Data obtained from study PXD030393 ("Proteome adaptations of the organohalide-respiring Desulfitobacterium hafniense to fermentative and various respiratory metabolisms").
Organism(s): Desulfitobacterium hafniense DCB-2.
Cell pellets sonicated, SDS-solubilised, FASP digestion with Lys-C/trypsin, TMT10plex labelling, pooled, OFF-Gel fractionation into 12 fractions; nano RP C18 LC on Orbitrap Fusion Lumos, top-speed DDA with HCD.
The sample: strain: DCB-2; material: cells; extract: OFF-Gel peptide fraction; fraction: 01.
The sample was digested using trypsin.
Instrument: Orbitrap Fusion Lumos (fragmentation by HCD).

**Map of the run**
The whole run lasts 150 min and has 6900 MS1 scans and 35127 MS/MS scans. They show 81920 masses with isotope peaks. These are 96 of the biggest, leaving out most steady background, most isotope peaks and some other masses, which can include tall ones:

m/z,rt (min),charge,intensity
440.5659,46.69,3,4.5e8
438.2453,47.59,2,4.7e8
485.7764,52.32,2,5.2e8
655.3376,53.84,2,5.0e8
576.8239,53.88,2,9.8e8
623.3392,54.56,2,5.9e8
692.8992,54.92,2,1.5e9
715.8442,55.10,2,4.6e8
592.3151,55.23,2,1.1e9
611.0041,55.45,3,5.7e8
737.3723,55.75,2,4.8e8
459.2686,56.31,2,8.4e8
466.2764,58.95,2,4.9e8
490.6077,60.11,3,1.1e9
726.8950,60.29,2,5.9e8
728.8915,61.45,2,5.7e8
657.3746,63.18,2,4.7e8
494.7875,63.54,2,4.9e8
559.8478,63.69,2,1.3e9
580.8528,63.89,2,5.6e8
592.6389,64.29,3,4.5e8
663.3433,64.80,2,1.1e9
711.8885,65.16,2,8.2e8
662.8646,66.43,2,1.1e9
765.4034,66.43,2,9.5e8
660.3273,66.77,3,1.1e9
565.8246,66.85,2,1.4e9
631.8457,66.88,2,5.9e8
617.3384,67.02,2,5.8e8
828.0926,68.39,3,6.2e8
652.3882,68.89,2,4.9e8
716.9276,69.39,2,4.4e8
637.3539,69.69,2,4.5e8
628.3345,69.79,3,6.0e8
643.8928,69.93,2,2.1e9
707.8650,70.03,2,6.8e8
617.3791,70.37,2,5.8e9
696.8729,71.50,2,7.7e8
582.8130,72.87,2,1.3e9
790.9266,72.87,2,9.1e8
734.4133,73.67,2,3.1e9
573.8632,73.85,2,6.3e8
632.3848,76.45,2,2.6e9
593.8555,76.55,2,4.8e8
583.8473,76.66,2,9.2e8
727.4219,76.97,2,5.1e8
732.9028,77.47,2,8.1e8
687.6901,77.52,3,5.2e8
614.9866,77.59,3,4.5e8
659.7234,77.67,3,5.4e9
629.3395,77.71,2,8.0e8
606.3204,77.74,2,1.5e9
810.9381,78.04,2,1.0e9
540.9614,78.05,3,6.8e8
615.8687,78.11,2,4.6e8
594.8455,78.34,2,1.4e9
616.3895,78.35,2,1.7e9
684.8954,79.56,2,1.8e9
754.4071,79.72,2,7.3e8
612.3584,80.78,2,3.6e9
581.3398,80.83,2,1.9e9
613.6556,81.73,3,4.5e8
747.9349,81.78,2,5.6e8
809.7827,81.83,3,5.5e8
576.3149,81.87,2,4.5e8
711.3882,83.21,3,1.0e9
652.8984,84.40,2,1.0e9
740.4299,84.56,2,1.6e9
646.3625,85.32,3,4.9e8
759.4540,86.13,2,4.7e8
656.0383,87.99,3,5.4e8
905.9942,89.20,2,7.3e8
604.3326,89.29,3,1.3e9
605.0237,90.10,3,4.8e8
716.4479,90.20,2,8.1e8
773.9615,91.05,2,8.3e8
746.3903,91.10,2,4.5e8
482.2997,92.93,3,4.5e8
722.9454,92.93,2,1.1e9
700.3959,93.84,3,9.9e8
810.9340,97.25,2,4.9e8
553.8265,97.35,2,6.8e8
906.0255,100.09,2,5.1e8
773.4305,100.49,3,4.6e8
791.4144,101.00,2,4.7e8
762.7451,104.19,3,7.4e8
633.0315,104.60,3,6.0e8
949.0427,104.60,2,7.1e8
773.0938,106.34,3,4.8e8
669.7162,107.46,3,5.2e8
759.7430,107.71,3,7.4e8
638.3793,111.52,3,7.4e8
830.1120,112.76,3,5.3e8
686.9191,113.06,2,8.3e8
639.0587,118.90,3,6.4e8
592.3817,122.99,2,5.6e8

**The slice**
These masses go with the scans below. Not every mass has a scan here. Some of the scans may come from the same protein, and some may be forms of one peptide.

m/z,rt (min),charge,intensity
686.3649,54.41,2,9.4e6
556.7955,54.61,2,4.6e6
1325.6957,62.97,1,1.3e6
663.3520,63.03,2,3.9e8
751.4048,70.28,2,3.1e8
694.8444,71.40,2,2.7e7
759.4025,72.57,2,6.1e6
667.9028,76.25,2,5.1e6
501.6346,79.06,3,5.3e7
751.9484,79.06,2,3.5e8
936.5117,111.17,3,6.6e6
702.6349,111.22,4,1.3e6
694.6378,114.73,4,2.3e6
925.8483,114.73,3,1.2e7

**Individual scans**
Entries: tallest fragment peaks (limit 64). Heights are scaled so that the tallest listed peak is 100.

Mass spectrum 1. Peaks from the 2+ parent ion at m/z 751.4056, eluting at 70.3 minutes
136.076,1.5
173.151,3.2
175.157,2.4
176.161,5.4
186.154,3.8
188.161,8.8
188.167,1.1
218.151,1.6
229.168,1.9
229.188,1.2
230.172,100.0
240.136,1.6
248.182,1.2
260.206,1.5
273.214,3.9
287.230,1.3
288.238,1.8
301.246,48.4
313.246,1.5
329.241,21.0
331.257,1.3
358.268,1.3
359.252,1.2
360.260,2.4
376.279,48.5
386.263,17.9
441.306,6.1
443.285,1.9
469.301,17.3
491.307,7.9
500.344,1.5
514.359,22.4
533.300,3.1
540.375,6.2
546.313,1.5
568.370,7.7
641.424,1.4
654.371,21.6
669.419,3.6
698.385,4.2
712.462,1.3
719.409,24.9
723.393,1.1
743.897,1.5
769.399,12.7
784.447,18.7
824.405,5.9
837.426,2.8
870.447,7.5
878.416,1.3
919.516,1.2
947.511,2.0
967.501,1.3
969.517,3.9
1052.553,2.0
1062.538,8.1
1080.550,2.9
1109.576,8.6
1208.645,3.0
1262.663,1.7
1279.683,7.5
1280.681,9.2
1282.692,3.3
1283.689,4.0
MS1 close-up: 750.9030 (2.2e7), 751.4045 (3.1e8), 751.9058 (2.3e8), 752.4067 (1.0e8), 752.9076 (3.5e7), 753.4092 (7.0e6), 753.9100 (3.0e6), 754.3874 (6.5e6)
Peak annotations:
| m/z | ion |
|---|---|
| 376.279 | y1 |
| 491.307 | y2 |
| 654.371 | y3 |
| 769.399 | y4 |
| 870.447 | y5 |
| 969.517 | y6 |
| 329.241 | b1 |
| 386.263 | b2 |
| 533.300 | b3 |
| 359.252 | y1-NH3 |
| 1052.553 | y7-CH4SO |
| 1109.576 | y8-CH4SO |
| 469.301 | b3-CH4SO |
| 568.370 | b4-CH4SO |
| 669.419 | b5-CH4SO |
| 784.447 | b6-CH4SO |
| 947.511 | b7-CH4SO |
| 1062.538 | b8-CH4SO |
| 301.246 | a1 |
| 358.268 | a2 |
| 719.409 | precursor-CH4SO++ |
| 136.076 | immonium Y |
| 230.172 | tag ion |
Candidates:
#1 [TMT6plex]-VGM[Oxidation]VTDYDK[TMT6plex] | very strong
Source protein: DNA-directed RNA polymerase subunit alpha (rpoA, B8G1Z4)

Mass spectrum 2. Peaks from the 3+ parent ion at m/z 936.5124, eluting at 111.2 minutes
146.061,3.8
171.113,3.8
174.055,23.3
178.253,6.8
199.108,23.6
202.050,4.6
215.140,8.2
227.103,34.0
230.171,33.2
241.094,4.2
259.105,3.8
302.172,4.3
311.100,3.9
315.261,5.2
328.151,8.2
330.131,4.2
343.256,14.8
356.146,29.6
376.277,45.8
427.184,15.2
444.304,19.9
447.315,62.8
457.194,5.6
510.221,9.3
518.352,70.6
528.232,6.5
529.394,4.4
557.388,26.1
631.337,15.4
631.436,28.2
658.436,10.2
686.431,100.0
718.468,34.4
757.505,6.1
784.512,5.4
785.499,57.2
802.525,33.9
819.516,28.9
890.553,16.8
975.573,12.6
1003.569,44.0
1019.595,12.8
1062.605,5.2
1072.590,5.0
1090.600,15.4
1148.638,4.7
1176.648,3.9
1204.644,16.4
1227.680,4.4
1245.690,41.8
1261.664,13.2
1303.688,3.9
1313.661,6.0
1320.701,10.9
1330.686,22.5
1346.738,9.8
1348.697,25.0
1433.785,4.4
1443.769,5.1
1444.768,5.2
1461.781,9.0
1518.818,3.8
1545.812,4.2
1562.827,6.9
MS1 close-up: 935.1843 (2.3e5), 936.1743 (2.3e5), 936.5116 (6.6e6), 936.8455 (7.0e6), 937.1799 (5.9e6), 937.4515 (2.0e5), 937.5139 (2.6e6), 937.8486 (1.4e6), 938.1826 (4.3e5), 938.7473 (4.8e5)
Peak annotations:
| m/z | ion |
|---|---|
| 376.277 | y1 |
| 447.315 | y2 |
| 518.352 | y3 |
| 631.436 | y4 |
| 718.468 | y5 |
| 819.516 | y6 |
| 890.553 | y7 |
| 1019.595 | y8 |
| 1148.638 | y9 |
| 1245.690 | y10 |
| 1346.738 | y11 |
| 343.256 | b1 |
| 444.304 | b2 |
| 557.388 | b3 |
| 686.431 | b4 |
| 785.499 | b5 |
| 1003.569 | b6 |
| 1090.600 | b7 |
| 1204.644 | b8 |
| 1261.664 | b9 |
| 1348.697 | b10 |
| 1461.781 | b11 |
| 1562.827 | b12 |
| 1227.680 | y10-H2O |
| 1072.590 | b7-H2O |
| 1330.686 | b10-H2O |
| 1443.769 | b11-H2O |
| 1444.768 | b11-NH3 |
| 1545.812 | b12-NH3 |
| 315.261 | a1 |
| 529.394 | a3 |
| 658.436 | a4 |
| 757.505 | a5 |
| 975.573 | a6 |
| 1062.605 | a7 |
| 1176.648 | a8 |
| 1320.701 | a10 |
| 1433.785 | a11 |
| 171.113 | int TP-CO |
| 199.108 | int TP |
| 215.140 | int TL |
| 227.103 | int PE |
| 241.094 | int SNG-H2O |
| 259.105 | int SNG |
| 302.172 | int SIT |
| 328.151 | int TPE |
| 330.131 | int EEA |
| 356.146 | int PEE |
| 427.184 | int PEEA |
| 457.194 | int TPEE |
| 528.232 | int PEEAT |
| 230.171 | tag ion |
Candidates:
#1 [TMT6plex]-LTLEVW[Dioxidation]SNGSITPEEATSLAAK[TMT6plex] | strong
Source protein: DNA-directed RNA polymerase subunit alpha (rpoA, B8G1Z4)

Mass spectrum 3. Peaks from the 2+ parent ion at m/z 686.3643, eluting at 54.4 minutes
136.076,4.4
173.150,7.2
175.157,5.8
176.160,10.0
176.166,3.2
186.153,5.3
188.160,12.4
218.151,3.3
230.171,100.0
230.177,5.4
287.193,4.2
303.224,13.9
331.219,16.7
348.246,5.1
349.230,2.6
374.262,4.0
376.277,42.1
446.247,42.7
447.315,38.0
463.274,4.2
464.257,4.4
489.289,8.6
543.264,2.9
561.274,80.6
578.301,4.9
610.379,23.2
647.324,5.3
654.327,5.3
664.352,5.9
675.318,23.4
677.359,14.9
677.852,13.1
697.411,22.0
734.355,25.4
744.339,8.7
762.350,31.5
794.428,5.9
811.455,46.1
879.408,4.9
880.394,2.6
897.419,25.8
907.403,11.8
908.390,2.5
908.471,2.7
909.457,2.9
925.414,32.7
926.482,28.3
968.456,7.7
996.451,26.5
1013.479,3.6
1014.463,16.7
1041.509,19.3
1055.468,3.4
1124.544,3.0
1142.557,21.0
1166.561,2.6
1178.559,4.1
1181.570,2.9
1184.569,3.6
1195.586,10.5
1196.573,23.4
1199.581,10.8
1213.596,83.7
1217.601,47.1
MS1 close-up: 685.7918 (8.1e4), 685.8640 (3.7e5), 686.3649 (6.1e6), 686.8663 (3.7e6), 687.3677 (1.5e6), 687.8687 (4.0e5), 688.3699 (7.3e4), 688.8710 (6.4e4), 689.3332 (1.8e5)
Peak annotations:
| m/z | ion |
|---|---|
| 376.277 | y1 |
| 447.315 | y2 |
| 610.379 | y3 |
| 697.411 | y4 |
| 811.455 | y5 |
| 926.482 | y6 |
| 1041.509 | y7 |
| 331.219 | b1 |
| 446.247 | b2 |
| 561.274 | b3 |
| 675.318 | b4 |
| 762.350 | b5 |
| 925.414 | b6 |
| 996.451 | b7 |
| 794.428 | y5-NH3 |
| 908.471 | y6-H2O |
| 909.457 | y6-NH3 |
| 543.264 | b3-H2O |
| 744.339 | b5-H2O |
| 907.403 | b6-H2O |
| 908.390 | b6-NH3 |
| 303.224 | a1 |
| 647.324 | a4 |
| 734.355 | a5 |
| 897.419 | a6 |
| 968.456 | a7 |
| 677.359 | precursor-H2O++ |
| 677.852 | precursor-NH3++ |
| 136.076 | immonium Y |
| 230.171 | tag ion |
Candidates:
#1 [TMT6plex]-TDDNSYAK[TMT6plex] | very strong
Source protein: DNA-directed RNA polymerase subunit alpha (rpoA, B8G1Z4)

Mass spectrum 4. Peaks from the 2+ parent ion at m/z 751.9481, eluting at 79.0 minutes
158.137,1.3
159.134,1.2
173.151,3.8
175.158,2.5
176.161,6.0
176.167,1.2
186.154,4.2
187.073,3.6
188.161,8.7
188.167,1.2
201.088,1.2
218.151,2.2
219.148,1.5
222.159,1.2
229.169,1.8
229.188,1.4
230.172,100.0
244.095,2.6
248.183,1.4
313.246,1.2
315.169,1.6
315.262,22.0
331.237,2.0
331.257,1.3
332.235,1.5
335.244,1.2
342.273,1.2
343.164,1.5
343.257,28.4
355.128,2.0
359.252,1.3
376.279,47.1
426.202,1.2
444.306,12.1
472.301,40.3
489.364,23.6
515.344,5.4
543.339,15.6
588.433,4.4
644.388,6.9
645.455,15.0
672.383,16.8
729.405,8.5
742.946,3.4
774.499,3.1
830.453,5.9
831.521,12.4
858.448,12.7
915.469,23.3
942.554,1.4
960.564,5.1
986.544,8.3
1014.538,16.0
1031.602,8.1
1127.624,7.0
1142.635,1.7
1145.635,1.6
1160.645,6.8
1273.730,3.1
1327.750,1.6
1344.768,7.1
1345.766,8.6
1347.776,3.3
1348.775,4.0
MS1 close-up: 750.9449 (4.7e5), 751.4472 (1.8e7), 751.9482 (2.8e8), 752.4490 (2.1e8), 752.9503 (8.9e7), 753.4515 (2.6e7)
Peak annotations:
| m/z | ion |
|---|---|
| 376.279 | y1 |
| 489.364 | y2 |
| 588.433 | y3 |
| 645.455 | y4 |
| 774.499 | y5 |
| 831.521 | y6 |
| 960.564 | y7 |
| 1031.602 | y8 |
| 1160.645 | y9 |
| 343.257 | b1 |
| 472.301 | b2 |
| 543.339 | b3 |
| 672.383 | b4 |
| 729.405 | b5 |
| 858.448 | b6 |
| 915.469 | b7 |
| 1014.538 | b8 |
| 1127.624 | b9 |
| 359.252 | y1-NH3 |
| 942.554 | y7-H2O |
| 1142.635 | y9-H2O |
| 315.262 | a1 |
| 444.306 | a2 |
| 515.344 | a3 |
| 644.388 | a4 |
| 830.453 | a6 |
| 986.544 | a8 |
| 742.946 | precursor-H2O++ |
| 187.073 | int EG |
| 201.088 | int EA |
| 244.095 | int GEG |
| 343.164 | int GEGV |
| 230.172 | tag ion |
Candidates:
#1 [TMT6plex]-LEAEGEGVIK[TMT6plex] | very strong
Source protein: DNA-directed RNA polymerase subunit alpha (rpoA, B8G1Z4)

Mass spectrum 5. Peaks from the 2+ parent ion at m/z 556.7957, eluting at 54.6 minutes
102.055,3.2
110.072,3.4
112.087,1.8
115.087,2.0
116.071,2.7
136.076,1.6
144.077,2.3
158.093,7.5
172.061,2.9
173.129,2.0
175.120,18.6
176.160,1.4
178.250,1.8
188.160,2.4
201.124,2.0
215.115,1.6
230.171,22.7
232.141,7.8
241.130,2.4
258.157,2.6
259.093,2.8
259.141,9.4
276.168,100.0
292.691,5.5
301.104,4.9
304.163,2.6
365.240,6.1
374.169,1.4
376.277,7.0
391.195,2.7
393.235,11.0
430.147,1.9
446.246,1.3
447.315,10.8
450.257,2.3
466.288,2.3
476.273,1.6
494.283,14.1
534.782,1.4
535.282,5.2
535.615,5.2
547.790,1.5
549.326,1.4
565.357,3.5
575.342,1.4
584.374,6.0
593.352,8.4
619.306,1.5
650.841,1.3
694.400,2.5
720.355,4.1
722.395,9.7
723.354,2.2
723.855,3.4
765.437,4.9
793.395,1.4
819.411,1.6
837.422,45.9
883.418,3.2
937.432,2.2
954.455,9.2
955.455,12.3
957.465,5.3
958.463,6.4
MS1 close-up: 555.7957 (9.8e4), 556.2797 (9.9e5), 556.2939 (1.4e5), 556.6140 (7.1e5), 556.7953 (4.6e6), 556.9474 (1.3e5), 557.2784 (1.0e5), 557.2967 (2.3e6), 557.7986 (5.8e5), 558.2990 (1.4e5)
Peak annotations:
| m/z | ion |
|---|---|
| 175.120 | y1 |
| 276.168 | y2 |
| 391.195 | y3 |
| 619.306 | y5 |
| 720.355 | y6 |
| 393.235 | b1 |
| 494.283 | b2 |
| 593.352 | b3 |
| 722.395 | b4 |
| 837.422 | b5 |
| 158.093 | y1-NH3 |
| 258.157 | y2-H2O |
| 259.141 | y2-NH3 |
| 374.169 | y3-NH3 |
| 476.273 | b2-H2O |
| 575.342 | b3-H2O |
| 819.411 | b5-H2O |
| 365.240 | a1 |
| 466.288 | a2 |
| 565.357 | a3 |
| 694.400 | a4 |
| 547.790 | precursor-H2O++ |
| 173.129 | int TV-CO |
| 201.124 | int TV |
| 102.055 | immonium E |
| 112.087 | immonium R-NH3 |
| 136.076 | immonium Y |
| 230.171 | tag ion |
Candidates:
#1 [TMT6plex]-YTVEDTR | very strong
Source protein: DNA-directed RNA polymerase subunit alpha (rpoA, B8G1Z4)

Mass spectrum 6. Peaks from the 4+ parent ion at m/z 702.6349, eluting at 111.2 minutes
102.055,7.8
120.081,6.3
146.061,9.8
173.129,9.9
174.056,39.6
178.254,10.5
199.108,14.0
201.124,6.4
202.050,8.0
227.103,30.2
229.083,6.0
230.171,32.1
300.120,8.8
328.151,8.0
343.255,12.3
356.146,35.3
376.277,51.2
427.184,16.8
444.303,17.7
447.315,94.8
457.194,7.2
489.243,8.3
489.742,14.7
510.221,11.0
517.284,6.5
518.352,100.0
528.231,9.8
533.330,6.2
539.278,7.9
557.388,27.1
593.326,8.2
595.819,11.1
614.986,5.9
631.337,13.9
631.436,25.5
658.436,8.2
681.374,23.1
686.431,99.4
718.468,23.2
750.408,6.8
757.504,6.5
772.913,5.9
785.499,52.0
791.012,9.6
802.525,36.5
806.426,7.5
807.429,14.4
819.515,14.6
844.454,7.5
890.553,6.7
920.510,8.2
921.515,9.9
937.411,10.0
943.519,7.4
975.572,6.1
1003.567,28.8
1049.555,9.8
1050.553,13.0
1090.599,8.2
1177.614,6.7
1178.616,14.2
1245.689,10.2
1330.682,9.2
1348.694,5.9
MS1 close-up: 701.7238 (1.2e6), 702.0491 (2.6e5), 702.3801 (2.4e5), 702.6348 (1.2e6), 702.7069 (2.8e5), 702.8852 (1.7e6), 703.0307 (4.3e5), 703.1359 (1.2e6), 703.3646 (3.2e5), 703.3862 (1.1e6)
Same neutral mass as scan 2, in a different charge state and at about the same time. Shared peaks include scan 2's y1, y2, y3, y4, y5, y6, y7 and y10.
Peak annotations:
| m/z | ion |
|---|---|
| 376.277 | y1 |
| 447.315 | y2 |
| 518.352 | y3 |
| 631.436 | y4 |
| 718.468 | y5 |
| 819.515 | y6 |
| 890.553 | y7 |
| 1245.689 | y10 |
| 343.255 | b1 |
| 444.303 | b2 |
| 557.388 | b3 |
| 686.431 | b4 |
| 785.499 | b5 |
| 1003.567 | b6 |
| 1090.599 | b7 |
| 1348.694 | b10 |
| 1330.682 | b10-H2O |
| 658.436 | a4 |
| 757.504 | a5 |
| 975.572 | a6 |
| 173.129 | int SI-CO |
| 199.108 | int TP |
| 201.124 | int SI |
| 227.103 | int PE |
| 328.151 | int TPE |
| 356.146 | int PEE |
| 427.184 | int PEEA |
| 457.194 | int TPEE |
| 528.231 | int PEEAT |
| 102.055 | immonium E |
| 230.171 | tag ion |
Candidates:
#1 [TMT6plex]-LTLEVW[Dioxidation]SNGSITPEEATSLAAK[TMT6plex] | strong
Source protein: DNA-directed RNA polymerase subunit alpha (rpoA, B8G1Z4)

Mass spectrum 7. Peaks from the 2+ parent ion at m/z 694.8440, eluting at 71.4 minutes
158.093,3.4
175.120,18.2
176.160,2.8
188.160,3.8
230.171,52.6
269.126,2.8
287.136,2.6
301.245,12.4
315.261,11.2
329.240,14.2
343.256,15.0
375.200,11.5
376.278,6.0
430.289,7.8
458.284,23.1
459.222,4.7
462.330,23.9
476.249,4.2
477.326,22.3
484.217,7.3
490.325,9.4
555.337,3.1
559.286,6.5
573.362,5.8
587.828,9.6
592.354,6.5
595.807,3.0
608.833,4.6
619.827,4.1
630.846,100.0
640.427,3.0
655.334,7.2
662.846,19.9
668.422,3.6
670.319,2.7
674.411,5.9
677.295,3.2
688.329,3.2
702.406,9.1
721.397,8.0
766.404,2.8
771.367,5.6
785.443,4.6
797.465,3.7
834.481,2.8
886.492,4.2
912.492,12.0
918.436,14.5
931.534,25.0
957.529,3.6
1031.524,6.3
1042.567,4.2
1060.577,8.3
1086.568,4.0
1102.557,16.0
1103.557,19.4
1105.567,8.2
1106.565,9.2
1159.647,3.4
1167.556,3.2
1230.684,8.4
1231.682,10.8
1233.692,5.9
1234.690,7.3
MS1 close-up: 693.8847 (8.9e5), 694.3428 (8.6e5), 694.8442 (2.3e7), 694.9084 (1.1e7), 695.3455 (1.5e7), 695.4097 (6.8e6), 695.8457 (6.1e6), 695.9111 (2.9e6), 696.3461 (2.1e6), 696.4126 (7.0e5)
Peak annotations:
| m/z | ion |
|---|---|
| 175.120 | y1 |
| 375.200 | y3 |
| 476.249 | y4 |
| 343.256 | b1 |
| 490.325 | b2 |
| 766.404 | b4 |
| 158.093 | y1-NH3 |
| 287.136 | y2-NH3 |
| 459.222 | y4-NH3 |
| 559.286 | y5-CH4SO |
| 688.329 | y6-CH4SO |
| 573.362 | b3-CH4SO |
| 702.406 | b4-CH4SO |
| 315.261 | a1 |
| 462.330 | a2 |
| 662.846 | precursor-CH4SO++ |
| 230.171 | tag ion |
Candidates:
#1 [TMT6plex]-LFM[Oxidation]EM[Oxidation]TAER | very strong
Source protein: DNA-directed RNA polymerase subunit alpha (rpoA, B8G1Z4)

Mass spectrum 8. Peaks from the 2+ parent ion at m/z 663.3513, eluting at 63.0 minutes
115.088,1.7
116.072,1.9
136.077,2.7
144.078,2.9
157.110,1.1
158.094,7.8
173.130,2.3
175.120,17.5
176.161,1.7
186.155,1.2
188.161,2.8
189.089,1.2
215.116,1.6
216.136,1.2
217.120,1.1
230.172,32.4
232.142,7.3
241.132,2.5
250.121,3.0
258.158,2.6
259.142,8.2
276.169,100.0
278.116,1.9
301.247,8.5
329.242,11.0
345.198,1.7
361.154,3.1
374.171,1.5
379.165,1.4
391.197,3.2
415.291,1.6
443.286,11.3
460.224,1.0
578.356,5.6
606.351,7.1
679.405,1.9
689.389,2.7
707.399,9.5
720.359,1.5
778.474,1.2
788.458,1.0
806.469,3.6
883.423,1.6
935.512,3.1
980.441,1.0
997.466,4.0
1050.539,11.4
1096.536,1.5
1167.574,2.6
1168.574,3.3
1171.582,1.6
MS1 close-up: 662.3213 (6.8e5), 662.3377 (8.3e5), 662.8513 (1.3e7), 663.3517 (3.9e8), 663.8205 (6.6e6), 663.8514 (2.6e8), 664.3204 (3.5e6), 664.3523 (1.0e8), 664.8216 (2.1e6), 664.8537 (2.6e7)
Relative to scan 5, this peptide measures about 213.11 Da heavier. Recurring here: scan 5's y1, y2, y3 and y6. Moved by the same mass: that scan's b1 to 606.351 (b3 here), b2 to 707.399 (b4 here), b3 to 806.469 (b5 here), b4 to 935.512 (b6 here), b5 to 1050.539 (b7 here).
Peak annotations:
| m/z | ion |
|---|---|
| 175.120 | y1 |
| 276.169 | y2 |
| 391.197 | y3 |
| 720.359 | y6 |
| 883.423 | y7 |
| 997.466 | y8 |
| 329.242 | b1 |
| 443.286 | b2 |
| 606.351 | b3 |
| 707.399 | b4 |
| 806.469 | b5 |
| 935.512 | b6 |
| 1050.539 | b7 |
| 157.110 | y1-H2O |
| 158.094 | y1-NH3 |
| 258.158 | y2-H2O |
| 259.142 | y2-NH3 |
| 374.171 | y3-NH3 |
| 980.441 | y8-NH3 |
| 689.389 | b4-H2O |
| 788.458 | b5-H2O |
| 301.247 | a1 |
| 415.291 | a2 |
| 578.356 | a3 |
| 679.405 | a4 |
| 778.474 | a5 |
| 250.121 | int NY-CO |
| 278.116 | int NY |
| 361.154 | int NYT-H2O |
| 379.165 | int NYT |
| 136.077 | immonium Y |
| 230.172 | tag ion |
Candidates:
#1 [TMT6plex]-VNYTVEDTR | very strong
Source protein: DNA-directed RNA polymerase subunit alpha (rpoA, B8G1Z4)

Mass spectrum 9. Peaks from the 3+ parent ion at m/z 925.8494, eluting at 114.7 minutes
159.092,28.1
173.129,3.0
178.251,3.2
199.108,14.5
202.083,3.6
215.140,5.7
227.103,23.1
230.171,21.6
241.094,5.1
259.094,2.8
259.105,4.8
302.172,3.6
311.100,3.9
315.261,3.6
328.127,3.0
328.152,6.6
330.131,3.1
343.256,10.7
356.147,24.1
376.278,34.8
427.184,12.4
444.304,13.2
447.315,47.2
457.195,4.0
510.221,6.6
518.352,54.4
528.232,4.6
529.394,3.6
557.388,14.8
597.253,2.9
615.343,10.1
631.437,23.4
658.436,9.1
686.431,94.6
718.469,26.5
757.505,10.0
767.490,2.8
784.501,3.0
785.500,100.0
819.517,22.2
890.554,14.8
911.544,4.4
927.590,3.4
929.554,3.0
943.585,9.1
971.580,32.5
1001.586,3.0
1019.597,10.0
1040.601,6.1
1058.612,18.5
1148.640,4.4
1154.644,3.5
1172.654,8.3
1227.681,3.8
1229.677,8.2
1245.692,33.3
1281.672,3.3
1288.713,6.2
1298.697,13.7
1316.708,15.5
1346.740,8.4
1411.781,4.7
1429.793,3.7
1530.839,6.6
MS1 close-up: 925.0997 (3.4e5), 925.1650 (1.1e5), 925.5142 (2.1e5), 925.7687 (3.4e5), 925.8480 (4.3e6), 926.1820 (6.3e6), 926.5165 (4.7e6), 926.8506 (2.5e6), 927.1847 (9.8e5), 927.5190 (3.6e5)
Relative to scan 6, this peptide measures about 31.98 Da lighter. The peaks in common include scan 6's y1, y2, y3, y4, y5, y6, y7 and y10. Moved by the same mass: that scan's b6 to 971.580, b7 to 1058.612, b10 to 1316.708.
Peak annotations:
| m/z | ion |
|---|---|
| 376.278 | y1 |
| 447.315 | y2 |
| 518.352 | y3 |
| 631.437 | y4 |
| 718.469 | y5 |
| 819.517 | y6 |
| 890.554 | y7 |
| 1019.597 | y8 |
| 1148.640 | y9 |
| 1245.692 | y10 |
| 1346.740 | y11 |
| 343.256 | b1 |
| 444.304 | b2 |
| 557.388 | b3 |
| 686.431 | b4 |
| 785.500 | b5 |
| 971.580 | b6 |
| 1058.612 | b7 |
| 1172.654 | b8 |
| 1229.677 | b9 |
| 1316.708 | b10 |
| 1429.793 | b11 |
| 1530.839 | b12 |
| 1001.586 | y8-H2O |
| 1227.681 | y10-H2O |
| 767.490 | b5-H2O |
| 1040.601 | b7-H2O |
| 1154.644 | b8-H2O |
| 1298.697 | b10-H2O |
| 1411.781 | b11-H2O |
| 315.261 | a1 |
| 529.394 | a3 |
| 658.436 | a4 |
| 757.505 | a5 |
| 943.585 | a6 |
| 1288.713 | a10 |
| 199.108 | int TP |
| 202.083 | int SN |
| 215.140 | int TL |
| 227.103 | int PE |
| 241.094 | int SNG-H2O |
| 259.094 | int EE |
| 259.105 | int SNG |
| 302.172 | int SIT |
| 328.152 | int TPE |
| 330.131 | int EEA |
| 356.147 | int PEE |
| 427.184 | int PEEA |
| 457.195 | int TPEE |
| 528.232 | int PEEAT |
| 159.092 | immonium W |
| 230.171 | tag ion |
Candidates:
#1 [TMT6plex]-LTLEVWSNGSITPEEATSLAAK[TMT6plex] | very strong
Source protein: DNA-directed RNA polymerase subunit alpha (rpoA, B8G1Z4)

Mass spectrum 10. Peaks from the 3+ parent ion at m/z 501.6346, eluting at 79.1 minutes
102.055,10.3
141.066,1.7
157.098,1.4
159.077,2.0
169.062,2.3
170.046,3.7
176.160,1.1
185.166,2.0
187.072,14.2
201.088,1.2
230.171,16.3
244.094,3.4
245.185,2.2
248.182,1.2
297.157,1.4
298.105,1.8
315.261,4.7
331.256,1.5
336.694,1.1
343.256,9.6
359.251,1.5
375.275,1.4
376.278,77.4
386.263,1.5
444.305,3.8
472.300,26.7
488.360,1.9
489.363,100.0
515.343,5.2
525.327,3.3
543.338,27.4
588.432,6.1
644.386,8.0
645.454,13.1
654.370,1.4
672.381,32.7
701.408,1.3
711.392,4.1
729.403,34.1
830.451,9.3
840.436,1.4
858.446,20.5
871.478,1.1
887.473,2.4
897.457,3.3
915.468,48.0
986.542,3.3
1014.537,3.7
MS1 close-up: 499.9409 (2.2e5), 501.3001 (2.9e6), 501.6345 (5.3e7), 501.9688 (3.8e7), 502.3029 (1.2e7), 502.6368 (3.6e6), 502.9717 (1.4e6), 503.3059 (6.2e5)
Same neutral mass as scan 4, at another charge and at about the same time. Shared peaks include that scan's b5, b6, b7, b8, y1, y2, y3 and y4.
Peak annotations:
| m/z | ion |
|---|---|
| 376.278 | y1 |
| 489.363 | y2 |
| 245.185 | y2++ |
| 588.432 | y3 |
| 645.454 | y4 |
| 343.256 | b1 |
| 472.300 | b2 |
| 543.338 | b3 |
| 672.381 | b4 |
| 729.403 | b5 |
| 858.446 | b6 |
| 915.468 | b7 |
| 1014.537 | b8 |
| 359.251 | y1-NH3 |
| 525.327 | b3-H2O |
| 654.370 | b4-H2O |
| 711.392 | b5-H2O |
| 840.436 | b6-H2O |
| 897.457 | b7-H2O |
| 315.261 | a1 |
| 444.305 | a2 |
| 515.343 | a3 |
| 644.386 | a4 |
| 701.408 | a5 |
| 830.451 | a6 |
| 887.473 | a7 |
| 986.542 | a8 |
| 157.098 | int GV |
| 159.077 | int EG-CO |
| 169.062 | int EG-H2O |
| 187.072 | int EG |
| 201.088 | int EA |
| 244.094 | int GEG |
| 102.055 | immonium E |
| 230.171 | tag ion |
Candidates:
#1 [TMT6plex]-LEAEGEGVIK[TMT6plex] | very strong
Source protein: DNA-directed RNA polymerase subunit alpha (rpoA, B8G1Z4)

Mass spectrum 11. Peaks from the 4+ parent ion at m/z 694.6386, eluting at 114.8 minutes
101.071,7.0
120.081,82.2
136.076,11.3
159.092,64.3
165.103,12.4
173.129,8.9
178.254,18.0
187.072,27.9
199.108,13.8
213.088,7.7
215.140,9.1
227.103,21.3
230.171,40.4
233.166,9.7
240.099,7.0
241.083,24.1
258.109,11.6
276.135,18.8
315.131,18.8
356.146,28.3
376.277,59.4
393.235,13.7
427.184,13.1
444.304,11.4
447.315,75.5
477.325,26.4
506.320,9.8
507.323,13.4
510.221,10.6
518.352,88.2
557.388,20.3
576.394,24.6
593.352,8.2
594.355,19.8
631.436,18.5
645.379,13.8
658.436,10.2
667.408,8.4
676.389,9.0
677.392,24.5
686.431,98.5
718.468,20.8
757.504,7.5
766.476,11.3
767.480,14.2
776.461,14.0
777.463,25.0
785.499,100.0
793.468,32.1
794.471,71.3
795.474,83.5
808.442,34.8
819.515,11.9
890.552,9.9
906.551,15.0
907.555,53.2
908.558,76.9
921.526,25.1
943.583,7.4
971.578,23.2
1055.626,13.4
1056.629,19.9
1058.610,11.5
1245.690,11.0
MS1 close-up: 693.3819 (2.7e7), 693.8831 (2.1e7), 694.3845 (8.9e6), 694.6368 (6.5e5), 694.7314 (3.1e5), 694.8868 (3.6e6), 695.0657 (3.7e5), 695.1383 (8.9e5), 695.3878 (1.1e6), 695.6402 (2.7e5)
The same neutral mass as scan 9, at another charge and at about the same time. Recurring here: that scan's y1, y2, y3, y4, y5, y6, y7 and y10.
Peak annotations:
| m/z | ion |
|---|---|
| 376.277 | y1 |
| 447.315 | y2 |
| 518.352 | y3 |
| 631.436 | y4 |
| 718.468 | y5 |
| 819.515 | y6 |
| 890.552 | y7 |
| 1245.690 | y10 |
| 444.304 | b2 |
| 557.388 | b3 |
| 686.431 | b4 |
| 785.499 | b5 |
| 971.578 | b6 |
| 1058.610 | b7 |
| 658.436 | a4 |
| 757.504 | a5 |
| 943.583 | a6 |
| 356.146 | int PEE |
| 427.184 | int PEEA |
| 159.092 | immonium W |
| 230.171 | tag ion |
Candidates:
#1 [TMT6plex]-LTLEVWSNGSITPEEATSLAAK[TMT6plex] | very strong
Source protein: DNA-directed RNA polymerase subunit alpha (rpoA, B8G1Z4)

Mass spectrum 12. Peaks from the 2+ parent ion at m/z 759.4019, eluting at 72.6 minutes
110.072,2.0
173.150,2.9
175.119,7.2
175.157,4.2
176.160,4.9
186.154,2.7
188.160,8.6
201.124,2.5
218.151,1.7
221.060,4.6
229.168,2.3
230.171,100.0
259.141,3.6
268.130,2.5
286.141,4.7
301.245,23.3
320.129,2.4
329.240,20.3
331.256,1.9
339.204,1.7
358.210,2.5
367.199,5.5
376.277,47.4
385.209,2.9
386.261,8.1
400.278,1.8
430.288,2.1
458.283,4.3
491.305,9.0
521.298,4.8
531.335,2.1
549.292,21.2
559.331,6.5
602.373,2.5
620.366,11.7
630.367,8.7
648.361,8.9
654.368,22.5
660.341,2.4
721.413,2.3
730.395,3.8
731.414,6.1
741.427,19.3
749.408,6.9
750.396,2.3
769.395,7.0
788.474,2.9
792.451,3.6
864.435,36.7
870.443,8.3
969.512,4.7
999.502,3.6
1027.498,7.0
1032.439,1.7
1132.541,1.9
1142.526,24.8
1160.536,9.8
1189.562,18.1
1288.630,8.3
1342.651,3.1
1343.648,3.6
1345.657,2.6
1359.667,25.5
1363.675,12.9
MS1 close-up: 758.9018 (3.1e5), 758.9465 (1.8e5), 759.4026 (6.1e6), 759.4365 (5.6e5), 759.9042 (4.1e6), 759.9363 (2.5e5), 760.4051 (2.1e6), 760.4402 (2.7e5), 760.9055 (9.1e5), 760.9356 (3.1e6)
Relative to scan 1, this peptide measures about 15.99 Da heavier. Shared peaks include scan 1's b1, b2, y1, y2, y3, y4, y5 and y6. Moved by the same mass: that scan's b3 to 549.292.
Peak annotations:
| m/z | ion |
|---|---|
| 376.277 | y1 |
| 491.305 | y2 |
| 654.368 | y3 |
| 769.395 | y4 |
| 870.443 | y5 |
| 969.512 | y6 |
| 1132.541 | y7 |
| 1189.562 | y8 |
| 329.240 | b1 |
| 386.261 | b2 |
| 549.292 | b3 |
| 648.361 | b4 |
| 749.408 | b5 |
| 864.435 | b6 |
| 1027.498 | b7 |
| 1142.526 | b8 |
| 301.245 | a1 |
| 521.298 | a3 |
| 620.366 | a4 |
| 721.413 | a5 |
| 999.502 | a7 |
| 750.396 | precursor-H2O++ |
| 201.124 | int VT |
| 221.060 | int GM[Dioxidation] |
| 320.129 | int GM[Dioxidation]V |
| 230.171 | tag ion |
Candidates:
#1 [TMT6plex]-VGM[Dioxidation]VTDYDK[TMT6plex] | strong
Source protein: DNA-directed RNA polymerase subunit alpha (rpoA, B8G1Z4)

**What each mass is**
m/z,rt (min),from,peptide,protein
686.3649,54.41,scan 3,[TMT6plex]-TDDNSYAK[TMT6plex],rpoA
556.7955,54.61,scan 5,[TMT6plex]-YTVEDTR,rpoA
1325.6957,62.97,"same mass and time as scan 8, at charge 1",[TMT6plex]-VNYTVEDTR,rpoA
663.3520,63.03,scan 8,[TMT6plex]-VNYTVEDTR,rpoA
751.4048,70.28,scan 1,[TMT6plex]-VGM[Oxidation]VTDYDK[TMT6plex],rpoA
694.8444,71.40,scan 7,[TMT6plex]-LFM[Oxidation]EM[Oxidation]TAER,rpoA
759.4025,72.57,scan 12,[TMT6plex]-VGM[Dioxidation]VTDYDK[TMT6plex],rpoA
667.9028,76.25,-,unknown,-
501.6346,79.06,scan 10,[TMT6plex]-LEAEGEGVIK[TMT6plex],rpoA
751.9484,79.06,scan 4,[TMT6plex]-LEAEGEGVIK[TMT6plex],rpoA
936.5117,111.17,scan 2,[TMT6plex]-LTLEVW[Dioxidation]SNGSITPEEATSLAAK[TMT6plex],rpoA
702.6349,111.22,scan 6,[TMT6plex]-LTLEVW[Dioxidation]SNGSITPEEATSLAAK[TMT6plex],rpoA
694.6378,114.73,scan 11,[TMT6plex]-LTLEVWSNGSITPEEATSLAAK[TMT6plex],rpoA
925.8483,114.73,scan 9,[TMT6plex]-LTLEVWSNGSITPEEATSLAAK[TMT6plex],rpoA

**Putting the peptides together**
- Scans 1, 2, 3, 4, 5, 6, 7, 8, 9, 10, 11 and 12: 7 peptides of DNA-directed RNA polymerase subunit alpha (rpoA, B8G1Z4). These scans cover residues 15-22, 99-108, 136-144 and 176-215 of its 315 residues.